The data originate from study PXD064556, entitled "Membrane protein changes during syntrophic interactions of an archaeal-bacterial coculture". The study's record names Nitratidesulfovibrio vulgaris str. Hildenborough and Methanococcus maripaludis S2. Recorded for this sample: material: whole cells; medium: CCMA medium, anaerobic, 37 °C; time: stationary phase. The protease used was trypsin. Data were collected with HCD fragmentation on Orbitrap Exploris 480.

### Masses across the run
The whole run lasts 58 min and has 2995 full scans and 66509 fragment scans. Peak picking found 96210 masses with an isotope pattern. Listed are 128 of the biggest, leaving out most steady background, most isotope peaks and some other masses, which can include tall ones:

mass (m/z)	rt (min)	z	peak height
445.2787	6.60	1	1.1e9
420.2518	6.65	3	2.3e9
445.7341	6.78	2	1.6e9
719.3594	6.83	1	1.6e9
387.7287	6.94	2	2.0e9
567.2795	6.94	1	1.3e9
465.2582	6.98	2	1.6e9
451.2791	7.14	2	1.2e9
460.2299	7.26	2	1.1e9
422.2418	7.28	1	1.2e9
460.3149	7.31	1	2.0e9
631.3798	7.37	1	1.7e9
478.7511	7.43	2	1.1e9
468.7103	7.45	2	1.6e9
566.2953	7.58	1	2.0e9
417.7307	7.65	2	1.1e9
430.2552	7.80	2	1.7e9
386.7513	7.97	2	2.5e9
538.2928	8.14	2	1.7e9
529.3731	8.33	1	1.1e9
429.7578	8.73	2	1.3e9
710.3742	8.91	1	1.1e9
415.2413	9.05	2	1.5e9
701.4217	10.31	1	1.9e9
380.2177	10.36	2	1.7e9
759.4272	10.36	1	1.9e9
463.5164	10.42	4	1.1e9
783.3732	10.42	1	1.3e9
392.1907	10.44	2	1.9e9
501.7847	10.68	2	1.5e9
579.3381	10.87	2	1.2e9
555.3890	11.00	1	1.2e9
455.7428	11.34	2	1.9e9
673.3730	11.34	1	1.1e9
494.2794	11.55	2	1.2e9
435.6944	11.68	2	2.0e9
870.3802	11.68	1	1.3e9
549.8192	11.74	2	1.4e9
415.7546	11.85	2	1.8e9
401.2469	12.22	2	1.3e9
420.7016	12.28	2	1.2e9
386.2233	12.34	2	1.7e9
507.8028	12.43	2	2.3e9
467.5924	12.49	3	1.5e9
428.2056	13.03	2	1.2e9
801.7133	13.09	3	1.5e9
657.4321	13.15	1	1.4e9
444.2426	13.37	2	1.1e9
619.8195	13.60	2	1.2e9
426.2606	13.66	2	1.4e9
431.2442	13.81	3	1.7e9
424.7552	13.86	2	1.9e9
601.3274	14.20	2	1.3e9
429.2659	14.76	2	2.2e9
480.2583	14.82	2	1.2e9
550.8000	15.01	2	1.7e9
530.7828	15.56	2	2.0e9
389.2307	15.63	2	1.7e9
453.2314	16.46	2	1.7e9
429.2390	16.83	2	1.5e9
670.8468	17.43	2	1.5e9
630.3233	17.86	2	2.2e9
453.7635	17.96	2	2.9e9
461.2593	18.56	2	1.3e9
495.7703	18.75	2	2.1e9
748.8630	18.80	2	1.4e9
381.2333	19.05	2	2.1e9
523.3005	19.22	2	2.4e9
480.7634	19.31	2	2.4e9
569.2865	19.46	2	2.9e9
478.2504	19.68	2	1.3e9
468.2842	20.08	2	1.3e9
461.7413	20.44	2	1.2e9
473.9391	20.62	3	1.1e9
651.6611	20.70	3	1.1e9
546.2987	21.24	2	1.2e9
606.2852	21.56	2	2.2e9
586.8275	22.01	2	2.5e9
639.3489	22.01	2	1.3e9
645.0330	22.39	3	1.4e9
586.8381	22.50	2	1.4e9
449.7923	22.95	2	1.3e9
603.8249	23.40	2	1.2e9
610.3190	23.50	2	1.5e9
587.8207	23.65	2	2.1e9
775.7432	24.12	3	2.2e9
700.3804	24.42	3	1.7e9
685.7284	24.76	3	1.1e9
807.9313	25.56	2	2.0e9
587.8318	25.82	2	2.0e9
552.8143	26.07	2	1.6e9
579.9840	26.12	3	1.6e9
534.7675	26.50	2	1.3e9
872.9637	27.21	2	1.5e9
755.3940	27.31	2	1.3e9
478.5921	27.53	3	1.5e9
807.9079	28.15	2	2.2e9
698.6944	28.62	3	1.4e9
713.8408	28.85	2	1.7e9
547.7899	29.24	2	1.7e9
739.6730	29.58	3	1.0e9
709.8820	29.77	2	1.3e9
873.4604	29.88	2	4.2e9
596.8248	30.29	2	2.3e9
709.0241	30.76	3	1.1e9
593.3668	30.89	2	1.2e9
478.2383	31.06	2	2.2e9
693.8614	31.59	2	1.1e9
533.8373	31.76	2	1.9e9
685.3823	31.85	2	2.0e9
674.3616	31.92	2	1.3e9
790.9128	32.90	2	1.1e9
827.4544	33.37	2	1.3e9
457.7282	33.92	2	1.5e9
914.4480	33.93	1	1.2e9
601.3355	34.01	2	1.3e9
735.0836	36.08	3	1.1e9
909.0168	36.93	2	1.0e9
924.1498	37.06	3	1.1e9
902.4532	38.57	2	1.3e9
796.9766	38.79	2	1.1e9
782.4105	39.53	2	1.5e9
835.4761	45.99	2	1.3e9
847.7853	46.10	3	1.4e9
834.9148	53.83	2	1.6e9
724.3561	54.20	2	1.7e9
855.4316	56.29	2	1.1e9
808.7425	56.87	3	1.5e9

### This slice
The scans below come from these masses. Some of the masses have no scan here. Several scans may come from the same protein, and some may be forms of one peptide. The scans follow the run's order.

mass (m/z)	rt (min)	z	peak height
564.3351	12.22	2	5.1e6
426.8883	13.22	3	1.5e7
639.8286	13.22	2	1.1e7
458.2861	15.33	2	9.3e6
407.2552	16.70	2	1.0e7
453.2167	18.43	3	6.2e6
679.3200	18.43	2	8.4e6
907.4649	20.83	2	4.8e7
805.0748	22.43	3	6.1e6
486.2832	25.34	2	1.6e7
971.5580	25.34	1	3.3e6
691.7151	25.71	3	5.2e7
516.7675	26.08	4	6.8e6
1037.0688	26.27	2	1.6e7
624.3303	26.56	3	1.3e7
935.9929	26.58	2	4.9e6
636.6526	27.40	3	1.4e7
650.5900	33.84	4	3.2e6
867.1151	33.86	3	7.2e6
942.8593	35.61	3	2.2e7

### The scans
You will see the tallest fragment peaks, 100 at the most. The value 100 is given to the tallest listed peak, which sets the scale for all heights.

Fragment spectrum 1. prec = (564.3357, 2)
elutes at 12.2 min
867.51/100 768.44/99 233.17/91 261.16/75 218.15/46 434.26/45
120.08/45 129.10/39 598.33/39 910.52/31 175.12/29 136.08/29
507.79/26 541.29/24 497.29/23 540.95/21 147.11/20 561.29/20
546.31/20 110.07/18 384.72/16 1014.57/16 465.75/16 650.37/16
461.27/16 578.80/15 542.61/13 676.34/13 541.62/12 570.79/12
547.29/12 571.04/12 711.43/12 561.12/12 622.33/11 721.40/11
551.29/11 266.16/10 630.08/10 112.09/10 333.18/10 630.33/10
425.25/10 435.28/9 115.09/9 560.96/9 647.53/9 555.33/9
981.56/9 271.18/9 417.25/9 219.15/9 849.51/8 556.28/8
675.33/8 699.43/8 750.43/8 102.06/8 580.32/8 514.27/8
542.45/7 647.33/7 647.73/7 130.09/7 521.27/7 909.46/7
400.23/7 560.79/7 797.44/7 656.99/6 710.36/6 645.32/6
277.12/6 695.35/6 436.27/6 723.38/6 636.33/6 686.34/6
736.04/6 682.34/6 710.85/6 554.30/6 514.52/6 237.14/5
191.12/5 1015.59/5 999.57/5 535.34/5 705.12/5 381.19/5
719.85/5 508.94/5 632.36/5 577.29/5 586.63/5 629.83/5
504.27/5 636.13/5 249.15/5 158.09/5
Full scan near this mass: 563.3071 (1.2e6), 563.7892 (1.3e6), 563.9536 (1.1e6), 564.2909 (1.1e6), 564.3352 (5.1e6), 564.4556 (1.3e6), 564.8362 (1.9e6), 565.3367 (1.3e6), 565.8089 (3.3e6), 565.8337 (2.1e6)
Peaks accounted for:
110.07: H immonium
120.08: F immonium
129.10: y(1)-H2O
130.09: y(1)-NH3
147.11: y(1)
218.15: y(2)
233.17: a(2)
261.16: b(2)
266.16: int(HK)
333.18: y(3)
381.19: int(HKD)
384.72: y(7)++
417.25: b(4)
425.25: y(8)-H2O++
434.26: y(8)++
436.27: int(GIHK)
461.27: y(4)
507.79: y(9)++
555.33: precursor-H2O++
580.32: y(5)-H2O
598.33: y(5)
750.43: y(7)-H2O
768.44: y(7)
867.51: y(8)
910.52: b(8)
981.56: b(9)
1014.57: y(9)
Possible peptides:
#1 LFVGIHKDAK | 99%

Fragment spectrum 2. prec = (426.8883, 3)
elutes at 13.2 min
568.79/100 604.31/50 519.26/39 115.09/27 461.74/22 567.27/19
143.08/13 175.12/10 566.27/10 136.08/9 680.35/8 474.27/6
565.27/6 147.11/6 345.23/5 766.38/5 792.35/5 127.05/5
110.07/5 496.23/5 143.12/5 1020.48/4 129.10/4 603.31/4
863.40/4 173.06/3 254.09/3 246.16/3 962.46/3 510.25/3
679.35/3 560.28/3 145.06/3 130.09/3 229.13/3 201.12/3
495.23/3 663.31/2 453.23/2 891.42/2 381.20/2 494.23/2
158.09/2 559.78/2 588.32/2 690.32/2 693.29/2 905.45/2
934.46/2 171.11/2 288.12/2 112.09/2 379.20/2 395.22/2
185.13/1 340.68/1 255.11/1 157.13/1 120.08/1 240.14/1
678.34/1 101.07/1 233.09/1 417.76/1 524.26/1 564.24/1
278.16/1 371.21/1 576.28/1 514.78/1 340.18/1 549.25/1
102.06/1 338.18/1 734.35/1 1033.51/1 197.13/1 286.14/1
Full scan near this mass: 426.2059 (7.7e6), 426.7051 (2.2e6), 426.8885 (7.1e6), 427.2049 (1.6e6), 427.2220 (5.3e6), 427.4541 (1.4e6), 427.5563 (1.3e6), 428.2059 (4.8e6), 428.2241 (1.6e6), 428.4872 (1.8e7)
Peaks accounted for:
102.06: E immonium
112.09: R-NH3 immonium
115.09: a(2)
136.08: Y immonium
143.08: b(2)
143.12: int(AV-CO)
158.09: y(1)-NH3
171.11: int(AV)
175.12: y(1)
229.13: y(2)-NH3
246.16: y(2)
345.23: y(3)
371.21: int(VDR)
453.23: y(7)-NH3++
461.74: y(7)++
474.27: y(4)
510.25: y(8)-H2O++
519.26: y(8)++
559.78: y(9)-H2O++
564.24: int(DRYE)
568.79: y(9)++
603.31: y(5)
604.31: y(10)++
766.38: y(6)
905.45: y(7)-NH3
1020.48: y(8)-NH3
1033.51: b(9)
Possible peptides:
#1 AAVDRYEEVAR | 99%
Looks chimeric with: GDIADTMK/2 at m/z 425.70, with y(1) 147.11, b(2) 173.06, y(2) 278.16, b(3) 286.14, y(3) 379.20, y(4) 494.23, y(5) 565.27

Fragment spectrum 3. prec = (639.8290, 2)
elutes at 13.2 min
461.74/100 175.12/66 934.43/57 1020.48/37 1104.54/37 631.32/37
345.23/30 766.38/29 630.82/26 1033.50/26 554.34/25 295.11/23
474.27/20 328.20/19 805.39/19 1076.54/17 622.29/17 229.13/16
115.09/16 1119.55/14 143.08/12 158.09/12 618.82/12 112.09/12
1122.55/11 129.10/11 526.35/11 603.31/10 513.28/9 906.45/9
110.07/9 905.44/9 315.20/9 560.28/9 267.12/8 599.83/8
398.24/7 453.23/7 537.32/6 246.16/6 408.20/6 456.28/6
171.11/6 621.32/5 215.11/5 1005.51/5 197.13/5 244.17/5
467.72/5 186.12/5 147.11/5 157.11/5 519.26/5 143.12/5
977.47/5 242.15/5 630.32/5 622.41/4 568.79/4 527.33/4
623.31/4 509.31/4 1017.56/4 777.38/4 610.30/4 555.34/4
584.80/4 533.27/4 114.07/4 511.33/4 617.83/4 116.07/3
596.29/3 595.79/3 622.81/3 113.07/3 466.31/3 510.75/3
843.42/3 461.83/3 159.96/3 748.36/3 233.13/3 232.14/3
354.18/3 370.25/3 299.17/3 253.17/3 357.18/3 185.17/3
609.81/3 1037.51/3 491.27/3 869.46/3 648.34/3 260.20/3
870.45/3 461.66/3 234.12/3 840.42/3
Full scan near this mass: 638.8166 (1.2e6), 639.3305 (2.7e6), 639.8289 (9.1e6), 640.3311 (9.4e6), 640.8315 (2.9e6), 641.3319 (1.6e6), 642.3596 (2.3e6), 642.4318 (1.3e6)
The same neutral mass as scan 2, in a different charge state and at about the same time. Recurring here: that scan's y(1), y(2), y(3), y(4), y(5), y(6), y(7)++ and y(9)++.
Peaks accounted for:
112.09: R-NH3 immonium
115.09: a(2)
143.08: b(2)
143.12: int(AV-CO)
157.11: y(1)-H2O
158.09: y(1)-NH3
171.11: int(AV)
175.12: y(1)
229.13: y(2)-NH3
242.15: b(3)
246.16: y(2)
328.20: y(3)-NH3
345.23: y(3)
357.18: b(4)
453.23: y(7)-NH3++
461.74: y(7)++
467.72: b(8)++
474.27: y(4)
510.75: y(8)-NH3++
513.28: b(5)
560.28: y(9)-NH3++
568.79: y(9)++
595.79: y(10)-NH3++
596.29: y(10)-NH3++ M+1
603.31: y(5)
630.82: precursor-H2O++
631.32: precursor-NH3++
748.36: y(6)-H2O
766.38: y(6)
805.39: b(7)
905.44: y(7)-NH3
906.45: y(7)-NH3 M+1
934.43: b(8)
1005.51: a(9)
1020.48: y(8)-NH3
1033.50: b(9)
1037.51: y(8)
1076.54: a(10)
1104.54: b(10)
1119.55: y(9)-NH3
Possible peptides:
#1 AAVDRYEEVAR | 99%

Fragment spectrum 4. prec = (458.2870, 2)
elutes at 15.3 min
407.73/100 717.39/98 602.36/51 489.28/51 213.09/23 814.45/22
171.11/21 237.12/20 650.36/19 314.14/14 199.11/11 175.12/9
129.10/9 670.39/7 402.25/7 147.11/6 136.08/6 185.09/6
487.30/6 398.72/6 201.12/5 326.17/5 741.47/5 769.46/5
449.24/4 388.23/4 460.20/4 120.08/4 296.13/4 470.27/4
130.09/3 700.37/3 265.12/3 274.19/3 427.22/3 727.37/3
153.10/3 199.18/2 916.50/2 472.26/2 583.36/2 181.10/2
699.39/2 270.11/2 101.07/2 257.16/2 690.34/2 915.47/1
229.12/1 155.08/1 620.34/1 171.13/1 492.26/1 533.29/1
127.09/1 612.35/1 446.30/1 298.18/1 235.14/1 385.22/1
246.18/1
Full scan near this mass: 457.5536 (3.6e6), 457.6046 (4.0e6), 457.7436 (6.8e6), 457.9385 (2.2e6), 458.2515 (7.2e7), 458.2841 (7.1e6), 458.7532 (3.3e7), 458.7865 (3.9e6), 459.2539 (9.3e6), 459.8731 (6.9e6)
Peaks accounted for:
129.10: y(1)-H2O
130.09: y(1)-NH3
147.11: y(1)
246.18: y(2)
446.30: y(4)
470.27: b(4)
583.36: b(5)
670.39: b(6)
741.47: a(7)
769.46: b(7)
Possible peptides:
#1 VRVDLSVK | 60%
#2 something else | 40%
Looks chimeric with: TPDLSQVR/2 at m/z 458.25, with y(1) 175.12, b(2) 199.11, y(2) 274.19, b(3) 314.14, y(3) 402.25, b(4) 427.22, y(4) 489.28, y(5) 602.36, y(6) 717.39, y(7) 814.45

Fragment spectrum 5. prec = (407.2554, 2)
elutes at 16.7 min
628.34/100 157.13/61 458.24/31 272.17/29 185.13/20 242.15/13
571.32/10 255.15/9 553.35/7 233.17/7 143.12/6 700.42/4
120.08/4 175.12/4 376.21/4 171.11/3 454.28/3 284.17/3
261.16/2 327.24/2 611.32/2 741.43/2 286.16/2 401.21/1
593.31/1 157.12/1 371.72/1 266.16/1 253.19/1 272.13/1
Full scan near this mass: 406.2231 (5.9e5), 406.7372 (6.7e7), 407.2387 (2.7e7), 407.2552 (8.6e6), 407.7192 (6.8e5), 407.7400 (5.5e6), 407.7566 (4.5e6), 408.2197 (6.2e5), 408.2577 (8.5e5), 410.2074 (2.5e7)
Against scan 1, the neutral mass is about 314.16 Da lighter. Recurring here: scan 1's b(2). Moved by the same mass: scan 1's y(5) to 284.17 (y(2) here), y(7) to 454.28 (y(4) here), y(8) to 553.35 (y(5) here), y(9) to 700.42 (y(6) here).
Peaks accounted for:
120.08: F immonium
233.17: a(2)
261.16: b(2)
266.16: y(2)-H2O
284.17: y(2)
454.28: y(4)
553.35: y(5)
700.42: y(6)
Possible peptides:
#1 LFVGIHK | 90%
Looks chimeric with: ALGLGEPR/2 at m/z 406.74, with y(1) 175.12, b(2) 185.13, b(3) 242.15, y(2) 272.17, y(3) 401.21, y(4) 458.24, y(5) 571.32, y(6) 628.34, y(7) 741.43

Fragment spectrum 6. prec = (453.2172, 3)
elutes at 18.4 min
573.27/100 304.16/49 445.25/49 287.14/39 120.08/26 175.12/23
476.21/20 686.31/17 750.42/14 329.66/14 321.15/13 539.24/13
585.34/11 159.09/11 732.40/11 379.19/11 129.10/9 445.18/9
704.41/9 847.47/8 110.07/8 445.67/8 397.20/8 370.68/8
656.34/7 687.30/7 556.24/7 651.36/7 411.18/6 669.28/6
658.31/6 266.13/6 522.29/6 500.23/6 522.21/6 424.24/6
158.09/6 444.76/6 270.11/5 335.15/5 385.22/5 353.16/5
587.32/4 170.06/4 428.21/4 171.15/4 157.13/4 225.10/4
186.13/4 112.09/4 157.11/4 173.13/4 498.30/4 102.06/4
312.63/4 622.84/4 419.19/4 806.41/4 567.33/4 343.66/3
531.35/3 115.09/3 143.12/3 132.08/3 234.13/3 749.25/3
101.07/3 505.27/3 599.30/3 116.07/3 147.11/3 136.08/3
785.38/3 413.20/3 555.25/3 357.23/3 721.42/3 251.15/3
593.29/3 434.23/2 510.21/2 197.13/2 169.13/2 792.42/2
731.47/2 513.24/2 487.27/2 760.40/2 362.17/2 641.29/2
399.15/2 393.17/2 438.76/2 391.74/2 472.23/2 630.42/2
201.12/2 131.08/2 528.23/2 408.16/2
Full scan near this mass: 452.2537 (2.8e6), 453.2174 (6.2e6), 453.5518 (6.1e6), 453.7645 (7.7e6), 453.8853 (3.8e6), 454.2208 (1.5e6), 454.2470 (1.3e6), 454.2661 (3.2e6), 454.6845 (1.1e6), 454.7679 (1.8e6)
Peaks accounted for:
101.07: Q immonium
102.06: E immonium
110.07: H immonium
112.09: R-NH3 immonium
120.08: F immonium
157.11: y(1)-H2O
158.09: y(1)-NH3
159.09: W immonium
169.13: int(VP-CO)
175.12: y(1)
197.13: int(VP)
225.10: int(SH)
266.13: int(HQ)
270.11: int(PGD)
287.14: y(5)++
304.16: y(2)
335.15: b(5)-NH3++
343.66: b(5)++
353.16: int(SHQ)
399.15: int(PGDE)
411.18: b(3)
413.20: int(HQF)
419.19: y(3)
476.21: y(4)
500.23: int(SHQF)
522.21: b(4)-NH3
539.24: b(4)
556.24: y(5)-NH3
573.27: y(5)
658.31: a(5)
669.28: b(5)-NH3
686.31: b(5)
785.38: b(6)
Possible peptides:
#1 WSHQFVPGDER | 99%
Looks chimeric with: RVELSFR/2 at m/z 453.76, with b(3) 385.22, b(4) 498.30, b(5) 585.34, b(6) 732.40, y(6) 750.42

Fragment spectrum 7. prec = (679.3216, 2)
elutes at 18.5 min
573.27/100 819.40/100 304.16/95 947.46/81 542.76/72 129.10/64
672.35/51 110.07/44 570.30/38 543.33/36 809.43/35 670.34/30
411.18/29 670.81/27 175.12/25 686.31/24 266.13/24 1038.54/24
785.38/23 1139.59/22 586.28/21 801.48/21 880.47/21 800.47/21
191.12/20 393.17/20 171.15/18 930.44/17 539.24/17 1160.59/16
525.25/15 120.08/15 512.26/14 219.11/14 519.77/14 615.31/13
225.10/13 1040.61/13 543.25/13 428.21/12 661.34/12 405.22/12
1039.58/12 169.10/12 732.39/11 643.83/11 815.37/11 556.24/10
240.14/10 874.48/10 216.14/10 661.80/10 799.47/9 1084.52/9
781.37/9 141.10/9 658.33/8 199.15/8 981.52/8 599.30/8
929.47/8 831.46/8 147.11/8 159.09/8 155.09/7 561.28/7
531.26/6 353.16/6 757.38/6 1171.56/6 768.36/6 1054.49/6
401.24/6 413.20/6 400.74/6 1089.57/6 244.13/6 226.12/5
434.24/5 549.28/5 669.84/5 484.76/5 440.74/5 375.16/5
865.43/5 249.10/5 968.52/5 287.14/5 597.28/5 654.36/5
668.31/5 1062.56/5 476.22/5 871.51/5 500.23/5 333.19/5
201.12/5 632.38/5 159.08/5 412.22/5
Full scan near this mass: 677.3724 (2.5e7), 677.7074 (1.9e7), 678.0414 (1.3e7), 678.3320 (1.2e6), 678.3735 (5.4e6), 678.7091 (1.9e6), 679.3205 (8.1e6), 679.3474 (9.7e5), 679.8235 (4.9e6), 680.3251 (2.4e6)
Same neutral mass as scan 6, in a different charge state and at about the same time. The peaks in common include scan 6's b(4), b(5), b(6), y(1), y(2), y(4), y(5) and y(5)++.
Peaks accounted for:
110.07: H immonium
120.08: F immonium
159.09: W immonium
175.12: y(1)
225.10: int(SH)
266.13: int(HQ)
287.14: y(5)++
304.16: y(2)
353.16: int(SHQ)
393.17: b(3)-H2O
411.18: b(3)
413.20: int(HQF)
476.22: y(4)
500.23: int(SHQF)
512.26: int(HQFV)
539.24: b(4)
542.76: y(9)++
556.24: y(5)-NH3
573.27: y(5)
586.28: y(10)++
670.81: precursor-NH3++
686.31: b(5)
757.38: a(6)
785.38: b(6)
819.40: y(7)
930.44: y(8)-NH3
947.46: y(8)
1084.52: y(9)
1171.56: y(10)
Possible peptides:
#1 WSHQFVPGDER | 99%

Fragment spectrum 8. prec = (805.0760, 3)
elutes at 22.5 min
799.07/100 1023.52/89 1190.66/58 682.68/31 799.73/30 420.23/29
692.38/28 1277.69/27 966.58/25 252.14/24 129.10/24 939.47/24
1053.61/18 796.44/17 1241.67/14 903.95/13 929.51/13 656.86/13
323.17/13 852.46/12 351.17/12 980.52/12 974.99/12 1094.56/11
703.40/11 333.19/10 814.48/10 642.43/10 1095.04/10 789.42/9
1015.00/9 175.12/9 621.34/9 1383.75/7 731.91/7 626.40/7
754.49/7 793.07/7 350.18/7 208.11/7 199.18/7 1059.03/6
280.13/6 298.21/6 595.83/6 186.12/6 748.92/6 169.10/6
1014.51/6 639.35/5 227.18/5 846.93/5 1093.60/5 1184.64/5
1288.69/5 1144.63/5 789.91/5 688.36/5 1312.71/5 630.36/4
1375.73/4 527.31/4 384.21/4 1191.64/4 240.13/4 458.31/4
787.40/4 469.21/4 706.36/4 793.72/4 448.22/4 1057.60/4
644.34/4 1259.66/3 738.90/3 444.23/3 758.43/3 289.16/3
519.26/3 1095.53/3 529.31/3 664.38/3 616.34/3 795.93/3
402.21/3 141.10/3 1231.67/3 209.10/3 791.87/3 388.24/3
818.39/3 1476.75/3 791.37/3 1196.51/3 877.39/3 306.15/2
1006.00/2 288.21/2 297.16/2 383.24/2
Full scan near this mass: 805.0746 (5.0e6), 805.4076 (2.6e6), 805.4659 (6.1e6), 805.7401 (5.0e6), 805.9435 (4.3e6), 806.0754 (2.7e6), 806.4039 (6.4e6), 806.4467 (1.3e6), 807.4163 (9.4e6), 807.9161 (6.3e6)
Peaks accounted for:
141.10: int(PA-CO)
169.10: int(PA)
175.12: y(1)
208.11: b(2)-H2O
209.10: b(2)-NH3
240.13: int(PAA)
280.13: b(3)-NH3
288.21: y(2)
297.16: b(3)
350.18: b(4)-H2O
351.17: b(4)-NH3
448.22: b(5)-NH3
458.31: y(4)
469.21: int(PAAND)
519.26: b(6)-NH3
529.31: y(10)++
616.34: y(12)++
642.43: y(6)
688.36: y(14)++
706.36: y(22)+++
738.90: y(15)++
789.42: y(16)++
791.37: b(17)-H2O++
791.87: b(17)-NH3++
799.07: precursor-H2O+++
814.48: y(8)
818.39: b(9)-H2O
846.93: y(17)++
877.39: b(19)-H2O++
903.95: y(18)++
929.51: y(9)
939.47: y(19)++
974.99: y(20)++
1014.51: y(21)-H2O++
1015.00: y(21)-NH3++
1023.52: y(21)++
1057.60: y(10)
1059.03: y(22)++
1094.56: y(23)++
1144.63: y(11)
1231.67: y(12)
1288.69: y(13)
1375.73: y(14)
1476.75: y(15)
Possible peptides:
#1 QPAAPAANDTTSGSSKDGDALAVLR | 99%
Looks chimeric with: FGKSPIQSTYLVNR/2 at m/z 805.44, with y(2) 289.16, b(3) 333.19, b(4) 420.23, b(6) 630.36, y(5) 664.38, b(7) 758.43, y(7) 852.46, y(8) 980.52, y(9) 1093.60, y(10) 1190.66, y(11) 1277.69

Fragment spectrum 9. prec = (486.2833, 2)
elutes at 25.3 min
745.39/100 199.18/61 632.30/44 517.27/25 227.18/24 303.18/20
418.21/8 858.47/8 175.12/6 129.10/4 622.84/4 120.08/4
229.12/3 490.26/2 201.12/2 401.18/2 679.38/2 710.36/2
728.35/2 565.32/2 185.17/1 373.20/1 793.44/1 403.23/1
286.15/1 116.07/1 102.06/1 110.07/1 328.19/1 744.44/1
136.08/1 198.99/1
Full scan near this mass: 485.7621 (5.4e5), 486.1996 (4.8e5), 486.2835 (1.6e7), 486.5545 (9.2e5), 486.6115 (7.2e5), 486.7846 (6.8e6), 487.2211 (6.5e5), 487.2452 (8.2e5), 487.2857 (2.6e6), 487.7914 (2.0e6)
Peaks accounted for:
175.12: y(1)
199.18: a(2)
201.12: int(ID-CO)
227.18: b(2)
229.12: int(ID)
286.15: y(3)-NH3
303.18: y(3)
328.19: int(IDV)
373.20: y(7)++
401.18: y(4)-NH3
418.21: y(4)
517.27: y(5)
632.30: y(6)
745.39: y(7)
858.47: y(8)
Possible peptides:
#1 LIIDVDGAR | 99%

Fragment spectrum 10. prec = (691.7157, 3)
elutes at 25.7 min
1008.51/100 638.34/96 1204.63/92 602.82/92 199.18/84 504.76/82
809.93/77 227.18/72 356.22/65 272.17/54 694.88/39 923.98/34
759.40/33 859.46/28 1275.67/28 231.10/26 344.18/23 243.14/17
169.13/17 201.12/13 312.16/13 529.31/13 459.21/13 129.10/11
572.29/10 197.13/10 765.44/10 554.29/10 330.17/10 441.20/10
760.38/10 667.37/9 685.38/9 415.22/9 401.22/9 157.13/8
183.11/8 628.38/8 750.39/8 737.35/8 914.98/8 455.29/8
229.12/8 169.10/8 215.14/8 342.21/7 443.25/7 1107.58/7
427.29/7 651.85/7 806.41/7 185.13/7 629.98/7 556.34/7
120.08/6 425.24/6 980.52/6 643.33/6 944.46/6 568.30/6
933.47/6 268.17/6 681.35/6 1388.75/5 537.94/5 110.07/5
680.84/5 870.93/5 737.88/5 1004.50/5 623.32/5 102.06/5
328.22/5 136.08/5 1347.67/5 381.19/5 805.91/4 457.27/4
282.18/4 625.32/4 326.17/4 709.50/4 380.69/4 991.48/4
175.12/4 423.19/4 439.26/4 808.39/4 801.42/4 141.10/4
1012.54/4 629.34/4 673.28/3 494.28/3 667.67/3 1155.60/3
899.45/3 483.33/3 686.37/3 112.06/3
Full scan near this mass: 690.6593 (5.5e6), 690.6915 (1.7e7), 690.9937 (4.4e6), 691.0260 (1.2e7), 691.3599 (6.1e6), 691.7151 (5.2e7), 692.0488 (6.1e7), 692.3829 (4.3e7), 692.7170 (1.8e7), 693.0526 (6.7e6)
Peaks accounted for:
102.06: E immonium
175.12: y(1)
199.18: a(2)
227.18: b(2)
342.21: int(IID)
427.29: a(4)
455.29: b(4)
556.34: y(5)
572.29: b(11)-H2O++
750.39: b(14)-H2O++
759.40: b(14)++
760.38: y(14)++
801.42: b(8)-H2O
809.93: y(15)++
914.98: y(17)-H2O++
923.98: y(17)++
980.52: y(18)++
Possible peptides:
#1 LIIDVDGARADEKVRPGAR with a sodium ion in place of a proton (+21.982 Da) (unlocalised) | 40%
#2 something else | 60%

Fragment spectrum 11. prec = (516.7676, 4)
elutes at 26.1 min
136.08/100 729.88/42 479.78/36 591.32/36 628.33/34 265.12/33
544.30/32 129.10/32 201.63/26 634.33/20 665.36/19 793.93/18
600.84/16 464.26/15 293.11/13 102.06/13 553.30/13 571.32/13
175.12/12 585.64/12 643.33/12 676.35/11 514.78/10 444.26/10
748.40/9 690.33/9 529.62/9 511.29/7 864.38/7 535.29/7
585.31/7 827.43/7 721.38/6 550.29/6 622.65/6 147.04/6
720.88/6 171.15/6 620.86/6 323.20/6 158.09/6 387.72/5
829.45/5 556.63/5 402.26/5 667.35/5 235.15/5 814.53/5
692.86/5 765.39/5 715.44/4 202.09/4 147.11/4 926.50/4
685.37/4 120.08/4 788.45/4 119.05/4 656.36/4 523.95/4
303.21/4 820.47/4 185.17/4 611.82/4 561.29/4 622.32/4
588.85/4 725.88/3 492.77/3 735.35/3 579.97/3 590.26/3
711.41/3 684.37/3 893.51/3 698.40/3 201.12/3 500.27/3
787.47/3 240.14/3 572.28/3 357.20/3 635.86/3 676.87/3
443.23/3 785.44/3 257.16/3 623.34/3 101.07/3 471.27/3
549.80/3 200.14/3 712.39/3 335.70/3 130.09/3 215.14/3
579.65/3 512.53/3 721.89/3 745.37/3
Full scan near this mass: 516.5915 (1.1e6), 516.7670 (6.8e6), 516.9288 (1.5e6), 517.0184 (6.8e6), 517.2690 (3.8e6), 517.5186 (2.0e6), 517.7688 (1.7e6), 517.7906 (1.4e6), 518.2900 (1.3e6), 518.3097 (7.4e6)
Peaks accounted for:
102.06: E immonium
136.08: Y immonium
158.09: y(1)-NH3
175.12: y(1)
200.14: int(AK)
201.63: y(3)++
265.12: a(2)
293.11: b(2)
323.20: y(5)++
387.72: y(6)++
402.26: y(3)
444.26: y(7)++
471.27: int(KDAR)
479.78: y(8)++
529.62: y(13)+++
535.29: y(9)-H2O++
544.30: y(9)++
553.30: y(14)+++
591.32: y(15)+++
600.84: y(10)++
634.33: y(16)+++
656.36: y(11)-H2O++
665.36: y(11)++
720.88: y(12)-H2O++
721.38: y(12)-H2O++ M+1
729.88: y(12)++
793.93: y(13)++
829.45: y(14)++
864.38: b(7)
Possible peptides:
#1 YENAKEELEALEKDARR | 99%

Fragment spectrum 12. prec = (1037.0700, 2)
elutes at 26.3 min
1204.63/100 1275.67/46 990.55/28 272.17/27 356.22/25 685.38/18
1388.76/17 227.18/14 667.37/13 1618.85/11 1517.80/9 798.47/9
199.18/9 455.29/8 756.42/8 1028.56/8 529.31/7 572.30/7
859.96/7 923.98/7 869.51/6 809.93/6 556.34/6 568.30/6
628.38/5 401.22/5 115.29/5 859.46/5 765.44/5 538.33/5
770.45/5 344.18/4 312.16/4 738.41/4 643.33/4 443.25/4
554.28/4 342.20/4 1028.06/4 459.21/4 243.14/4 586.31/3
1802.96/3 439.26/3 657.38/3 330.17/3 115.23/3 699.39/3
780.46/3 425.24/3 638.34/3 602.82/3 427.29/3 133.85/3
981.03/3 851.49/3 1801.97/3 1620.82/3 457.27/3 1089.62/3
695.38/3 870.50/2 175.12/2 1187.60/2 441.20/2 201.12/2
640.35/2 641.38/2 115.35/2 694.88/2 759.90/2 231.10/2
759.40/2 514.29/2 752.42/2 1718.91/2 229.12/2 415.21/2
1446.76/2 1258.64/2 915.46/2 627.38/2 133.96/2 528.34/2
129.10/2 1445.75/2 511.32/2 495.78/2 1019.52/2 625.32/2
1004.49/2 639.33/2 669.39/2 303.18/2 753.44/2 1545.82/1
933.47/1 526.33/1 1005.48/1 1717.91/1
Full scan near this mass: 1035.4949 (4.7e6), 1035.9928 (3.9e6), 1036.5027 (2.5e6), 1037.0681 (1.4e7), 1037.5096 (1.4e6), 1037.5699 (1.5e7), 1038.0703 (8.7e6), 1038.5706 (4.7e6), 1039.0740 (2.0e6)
Peaks accounted for:
175.12: y(1)
199.18: a(2)
227.18: b(2)
303.18: y(3)
427.29: a(4)
455.29: b(4)
556.34: y(5)
572.30: b(11)-H2O++
669.39: b(6)
759.40: b(14)++
759.90: b(14)++ M+1
809.93: y(15)++
923.98: y(17)++
1028.06: precursor-H2O++
1028.56: precursor-NH3++
1517.80: b(14)
1618.85: y(15)
Possible peptides:
#1 LIIDVDGARADEKVRPGAR with a sodium ion in place of a proton (+21.982 Da) (unlocalised) | 40%
#2 something else | 60%

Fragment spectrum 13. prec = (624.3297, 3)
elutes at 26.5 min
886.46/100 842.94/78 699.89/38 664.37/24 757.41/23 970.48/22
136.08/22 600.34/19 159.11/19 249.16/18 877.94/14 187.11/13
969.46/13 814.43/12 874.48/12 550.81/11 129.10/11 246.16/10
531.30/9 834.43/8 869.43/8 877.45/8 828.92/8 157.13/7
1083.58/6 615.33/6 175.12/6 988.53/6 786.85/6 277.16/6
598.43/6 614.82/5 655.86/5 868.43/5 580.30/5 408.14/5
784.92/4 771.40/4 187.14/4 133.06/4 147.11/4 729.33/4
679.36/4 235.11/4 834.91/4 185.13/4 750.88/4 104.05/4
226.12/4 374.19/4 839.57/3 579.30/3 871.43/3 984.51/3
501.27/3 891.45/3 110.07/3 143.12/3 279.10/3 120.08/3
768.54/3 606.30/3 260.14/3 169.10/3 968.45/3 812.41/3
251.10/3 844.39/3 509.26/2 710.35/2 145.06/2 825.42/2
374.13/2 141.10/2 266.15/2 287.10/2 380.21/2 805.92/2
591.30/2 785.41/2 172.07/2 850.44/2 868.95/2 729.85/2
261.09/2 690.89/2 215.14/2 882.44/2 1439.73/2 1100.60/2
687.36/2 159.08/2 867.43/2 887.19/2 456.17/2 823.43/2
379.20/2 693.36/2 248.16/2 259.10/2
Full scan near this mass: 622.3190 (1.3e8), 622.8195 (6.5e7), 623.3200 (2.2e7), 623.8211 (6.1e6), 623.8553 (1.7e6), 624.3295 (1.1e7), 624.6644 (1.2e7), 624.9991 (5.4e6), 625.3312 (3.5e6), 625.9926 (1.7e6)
Peaks accounted for:
145.06: int(SG)
159.11: a(2)
169.10: b(2)-H2O
172.07: int(GN)
175.12: y(1)
187.11: b(2)
226.12: b(3)-H2O
246.16: y(2)
259.10: int(SGN)
266.15: y(4)++
287.10: int(GND)
374.13: int(SGND)
380.21: y(6)++
456.17: b(5)-NH3
501.27: y(8)++
531.30: y(4)
550.81: y(9)++
600.34: y(10)++
655.86: y(11)-NH3++
664.37: y(11)++
690.89: y(12)-H2O++
699.89: y(12)++
757.41: y(13)++
805.92: y(14)-NH3++
814.43: y(14)++
834.43: y(15)-NH3++
842.94: y(15)++
871.43: y(7)-NH3
877.45: y(16)-H2O++
877.94: y(16)-NH3++
886.46: y(16)++
984.51: y(8)-NH3
1083.58: y(9)-NH3
Possible peptides:
#1 VSGNDAQVVIELDREAR | 99%

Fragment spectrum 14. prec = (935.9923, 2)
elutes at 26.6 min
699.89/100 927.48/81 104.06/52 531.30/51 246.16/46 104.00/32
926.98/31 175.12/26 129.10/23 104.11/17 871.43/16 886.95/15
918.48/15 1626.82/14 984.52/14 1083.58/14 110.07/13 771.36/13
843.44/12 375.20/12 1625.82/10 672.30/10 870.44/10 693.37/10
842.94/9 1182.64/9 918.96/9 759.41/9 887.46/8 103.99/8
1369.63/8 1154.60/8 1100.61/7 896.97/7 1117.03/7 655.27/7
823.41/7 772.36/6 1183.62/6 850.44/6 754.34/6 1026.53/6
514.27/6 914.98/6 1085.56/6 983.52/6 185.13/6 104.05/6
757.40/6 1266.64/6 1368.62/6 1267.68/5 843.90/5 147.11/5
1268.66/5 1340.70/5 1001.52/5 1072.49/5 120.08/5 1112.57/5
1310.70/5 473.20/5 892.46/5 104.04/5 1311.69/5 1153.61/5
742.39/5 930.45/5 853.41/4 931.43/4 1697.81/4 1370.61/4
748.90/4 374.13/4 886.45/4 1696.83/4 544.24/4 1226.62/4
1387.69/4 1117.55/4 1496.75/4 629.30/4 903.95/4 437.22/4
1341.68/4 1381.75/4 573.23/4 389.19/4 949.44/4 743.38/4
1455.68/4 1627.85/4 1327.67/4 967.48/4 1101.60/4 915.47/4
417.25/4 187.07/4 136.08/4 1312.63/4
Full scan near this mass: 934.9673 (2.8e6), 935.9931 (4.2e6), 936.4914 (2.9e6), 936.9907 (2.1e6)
Same neutral mass as scan 13, in a different charge state and at about the same time. Shared peaks include scan 13's y(1), y(2), y(4), y(12)++, y(13)++, y(15)++ and y(16)++.
Peaks accounted for:
175.12: y(1)
187.07: int(DA)
246.16: y(2)
374.13: int(SGND)
375.20: y(3)
473.20: b(5)
514.27: y(4)-NH3
531.30: y(4)
544.24: b(6)
629.30: y(5)-NH3
655.27: b(7)-NH3
672.30: b(7)
699.89: y(12)++
742.39: y(6)-NH3
748.90: b(14)++
754.34: b(8)-NH3
757.40: y(13)++
759.41: y(6)
771.36: b(8)
842.94: y(15)++
843.44: y(15)++ M+1
853.41: b(9)-NH3
870.44: b(9)
871.43: y(7)-NH3
886.45: y(16)++
926.98: precursor-H2O++
927.48: precursor-NH3++
983.52: b(10)
984.52: y(8)-NH3
1001.52: y(8)
1083.58: y(9)-NH3
1100.61: y(9)
1112.57: b(11)
1182.64: y(10)-NH3
1310.70: y(11)-NH3
1381.75: y(12)-NH3
1496.75: b(14)
1625.82: b(15)
1626.82: b(15) M+1
1627.85: y(14)
1696.83: b(16)
Possible peptides:
#1 VSGNDAQVVIELDREAR | 99%

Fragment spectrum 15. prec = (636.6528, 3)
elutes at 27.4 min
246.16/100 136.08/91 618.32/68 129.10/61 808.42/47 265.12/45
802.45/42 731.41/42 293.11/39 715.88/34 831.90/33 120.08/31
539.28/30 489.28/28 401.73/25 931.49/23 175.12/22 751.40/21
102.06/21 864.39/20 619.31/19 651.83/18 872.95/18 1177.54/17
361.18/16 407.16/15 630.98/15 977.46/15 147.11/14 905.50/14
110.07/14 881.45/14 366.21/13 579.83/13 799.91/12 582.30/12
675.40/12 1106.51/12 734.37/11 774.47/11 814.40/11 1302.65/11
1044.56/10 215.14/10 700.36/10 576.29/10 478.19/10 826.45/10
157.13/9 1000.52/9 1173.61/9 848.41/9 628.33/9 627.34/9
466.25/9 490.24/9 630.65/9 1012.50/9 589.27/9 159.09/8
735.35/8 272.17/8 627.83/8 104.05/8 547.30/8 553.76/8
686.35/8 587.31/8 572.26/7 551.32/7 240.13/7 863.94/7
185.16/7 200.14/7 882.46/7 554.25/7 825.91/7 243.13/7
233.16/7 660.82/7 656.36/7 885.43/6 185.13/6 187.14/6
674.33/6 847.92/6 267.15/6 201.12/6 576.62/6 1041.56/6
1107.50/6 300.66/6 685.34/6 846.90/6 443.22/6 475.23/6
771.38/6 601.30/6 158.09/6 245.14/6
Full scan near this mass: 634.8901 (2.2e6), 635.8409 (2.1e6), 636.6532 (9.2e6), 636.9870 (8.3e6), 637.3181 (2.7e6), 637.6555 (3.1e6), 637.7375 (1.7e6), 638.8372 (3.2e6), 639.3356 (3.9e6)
Compared with scan 11, this peptide measures about 156.10 Da lighter. The peaks in common include that scan's b(2) and y(1). Shifted by that mass, divided by the ion's charge: scan 11's y(3) to 246.16 (y(2) here), y(5)++ to 245.14 (y(4)++ here), y(7)++ to 366.21 (y(6)++ here), y(8)++ to 401.73 (y(7)++ here), y(9)++ to 466.25 (y(8)++ here).
Peaks accounted for:
102.06: E immonium
136.08: Y immonium
157.13: int(AL-CO)
158.09: y(1)-NH3
175.12: y(1)
185.13: int(AL)
200.14: int(AK)
215.14: int(EL-CO)
243.13: int(EL)
245.14: y(4)++
246.16: y(2)
265.12: a(2)
293.11: b(2)
300.66: y(5)-H2O++
361.18: y(3)
366.21: y(6)++
401.73: y(7)++
407.16: b(3)
466.25: y(8)++
478.19: b(4)
489.28: y(4)
539.28: y(14)+++
553.76: b(9)++
582.30: y(15)+++
587.31: y(10)++
589.27: b(10)++
601.30: y(5)-NH3
618.32: y(5)
630.65: precursor-H2O+++
630.98: precursor-NH3+++
651.83: y(11)++
715.88: y(12)++
731.41: y(6)
751.40: y(13)++
799.91: y(14)-NH3++
802.45: y(7)
808.42: y(14)++
831.90: b(14)++
863.94: y(15)-H2O++
872.95: y(15)++
931.49: y(8)
977.46: b(8)
1044.56: y(9)
1106.51: b(9)
1173.61: y(10)
1177.54: b(10)
1302.65: y(11)
Possible peptides:
#1 YENAKEELEALEKDAR | 99%

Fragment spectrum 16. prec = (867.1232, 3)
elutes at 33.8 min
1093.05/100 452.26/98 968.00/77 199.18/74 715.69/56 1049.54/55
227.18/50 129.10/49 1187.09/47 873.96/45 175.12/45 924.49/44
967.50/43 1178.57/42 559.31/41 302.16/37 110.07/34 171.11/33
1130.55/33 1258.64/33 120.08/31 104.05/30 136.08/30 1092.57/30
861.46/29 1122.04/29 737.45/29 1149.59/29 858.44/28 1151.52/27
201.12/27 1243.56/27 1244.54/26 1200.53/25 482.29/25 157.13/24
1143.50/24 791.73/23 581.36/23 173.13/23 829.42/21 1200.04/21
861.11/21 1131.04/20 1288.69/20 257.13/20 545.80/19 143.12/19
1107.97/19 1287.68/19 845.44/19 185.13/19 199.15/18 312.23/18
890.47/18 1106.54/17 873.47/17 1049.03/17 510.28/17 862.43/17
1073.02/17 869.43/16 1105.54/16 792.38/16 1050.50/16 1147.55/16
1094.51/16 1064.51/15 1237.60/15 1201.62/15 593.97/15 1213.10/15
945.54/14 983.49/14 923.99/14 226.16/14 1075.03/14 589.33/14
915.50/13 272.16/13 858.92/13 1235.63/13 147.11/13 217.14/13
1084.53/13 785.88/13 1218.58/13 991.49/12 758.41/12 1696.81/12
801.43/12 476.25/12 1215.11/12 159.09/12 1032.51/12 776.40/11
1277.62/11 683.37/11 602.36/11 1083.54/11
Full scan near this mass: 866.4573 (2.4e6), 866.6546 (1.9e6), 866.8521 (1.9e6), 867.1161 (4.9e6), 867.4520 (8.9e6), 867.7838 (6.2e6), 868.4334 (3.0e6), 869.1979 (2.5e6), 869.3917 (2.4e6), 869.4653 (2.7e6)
Peaks accounted for:
136.08: Y immonium
175.12: y(1)
199.18: a(2)
227.18: b(2)
452.26: y(8)++
559.31: y(10)++
776.40: y(13)++
791.73: y(20)+++
829.42: y(21)+++
861.11: precursor-H2O+++
890.47: y(15)++
967.50: b(17)-H2O++
968.00: b(17)-H2O++ M+1
991.49: y(17)++
1064.51: y(18)-NH3++
1073.02: y(18)++
1122.04: y(19)-NH3++
1130.55: y(19)++
1178.57: y(20)-NH3++
1187.09: y(20)++
1213.10: b(21)++
1696.81: b(14)
Possible peptides:
#1 IIIDYSDVERYDVDAIAGRPYR | 90%

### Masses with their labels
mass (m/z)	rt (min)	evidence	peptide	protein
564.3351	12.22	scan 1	LFVGIHKDAK	N-acetylmuramoyl-L-alanine amidase (Q729I0)
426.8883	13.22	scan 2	AAVDRYEEVAR	N-acetylmuramoyl-L-alanine amidase (Q729I0)
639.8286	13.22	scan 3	AAVDRYEEVAR	N-acetylmuramoyl-L-alanine amidase (Q729I0)
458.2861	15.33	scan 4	VRVDLSVK (uncertain)	N-acetylmuramoyl-L-alanine amidase (Q729I0), if the peptide is right
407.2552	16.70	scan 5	LFVGIHK	N-acetylmuramoyl-L-alanine amidase (Q729I0)
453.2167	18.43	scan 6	WSHQFVPGDER	N-acetylmuramoyl-L-alanine amidase (Q729I0)
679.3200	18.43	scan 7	WSHQFVPGDER	N-acetylmuramoyl-L-alanine amidase (Q729I0)
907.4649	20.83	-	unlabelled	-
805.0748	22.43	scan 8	QPAAPAANDTTSGSSKDGDALAVLR	N-acetylmuramoyl-L-alanine amidase (Q729I0)
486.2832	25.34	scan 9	LIIDVDGAR	N-acetylmuramoyl-L-alanine amidase (Q729I0)
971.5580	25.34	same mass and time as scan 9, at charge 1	LIIDVDGAR	N-acetylmuramoyl-L-alanine amidase (Q729I0)
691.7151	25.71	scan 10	LIIDVDGARADEKVRPGAR with a sodium ion in place of a proton (+21.982 Da); the site is not settled (only a guess)	N-acetylmuramoyl-L-alanine amidase (Q729I0), if the peptide is right
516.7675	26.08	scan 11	YENAKEELEALEKDARR	N-acetylmuramoyl-L-alanine amidase (Q729I0)
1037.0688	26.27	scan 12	LIIDVDGARADEKVRPGAR, carrying a sodium ion in place of a proton (+21.982 Da) at an undetermined site (only a guess)	N-acetylmuramoyl-L-alanine amidase (Q729I0), if the peptide is right
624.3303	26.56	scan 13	VSGNDAQVVIELDREAR	N-acetylmuramoyl-L-alanine amidase (Q729I0)
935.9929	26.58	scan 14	VSGNDAQVVIELDREAR	N-acetylmuramoyl-L-alanine amidase (Q729I0)
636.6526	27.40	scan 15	YENAKEELEALEKDAR	N-acetylmuramoyl-L-alanine amidase (Q729I0)
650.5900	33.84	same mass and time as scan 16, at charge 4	IIIDYSDVERYDVDAIAGRPYR	N-acetylmuramoyl-L-alanine amidase (Q729I0)
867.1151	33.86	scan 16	IIIDYSDVERYDVDAIAGRPYR	N-acetylmuramoyl-L-alanine amidase (Q729I0)
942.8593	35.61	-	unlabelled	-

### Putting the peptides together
- Scans 1, 2, 3, 5, 6, 7, 8, 9, 11, 13, 14, 15 and 16: 10 peptides of N-acetylmuramoyl-L-alanine amidase (DVU_2371, Q729I0, Nitratidesulfovibrio vulgaris). These scans cover residues 12-28, 41-50, 81-91, 153-177, 183-210, 217-225 and 256-277 of its 543 residues. Scans 4, 10 and 12 may belong here too.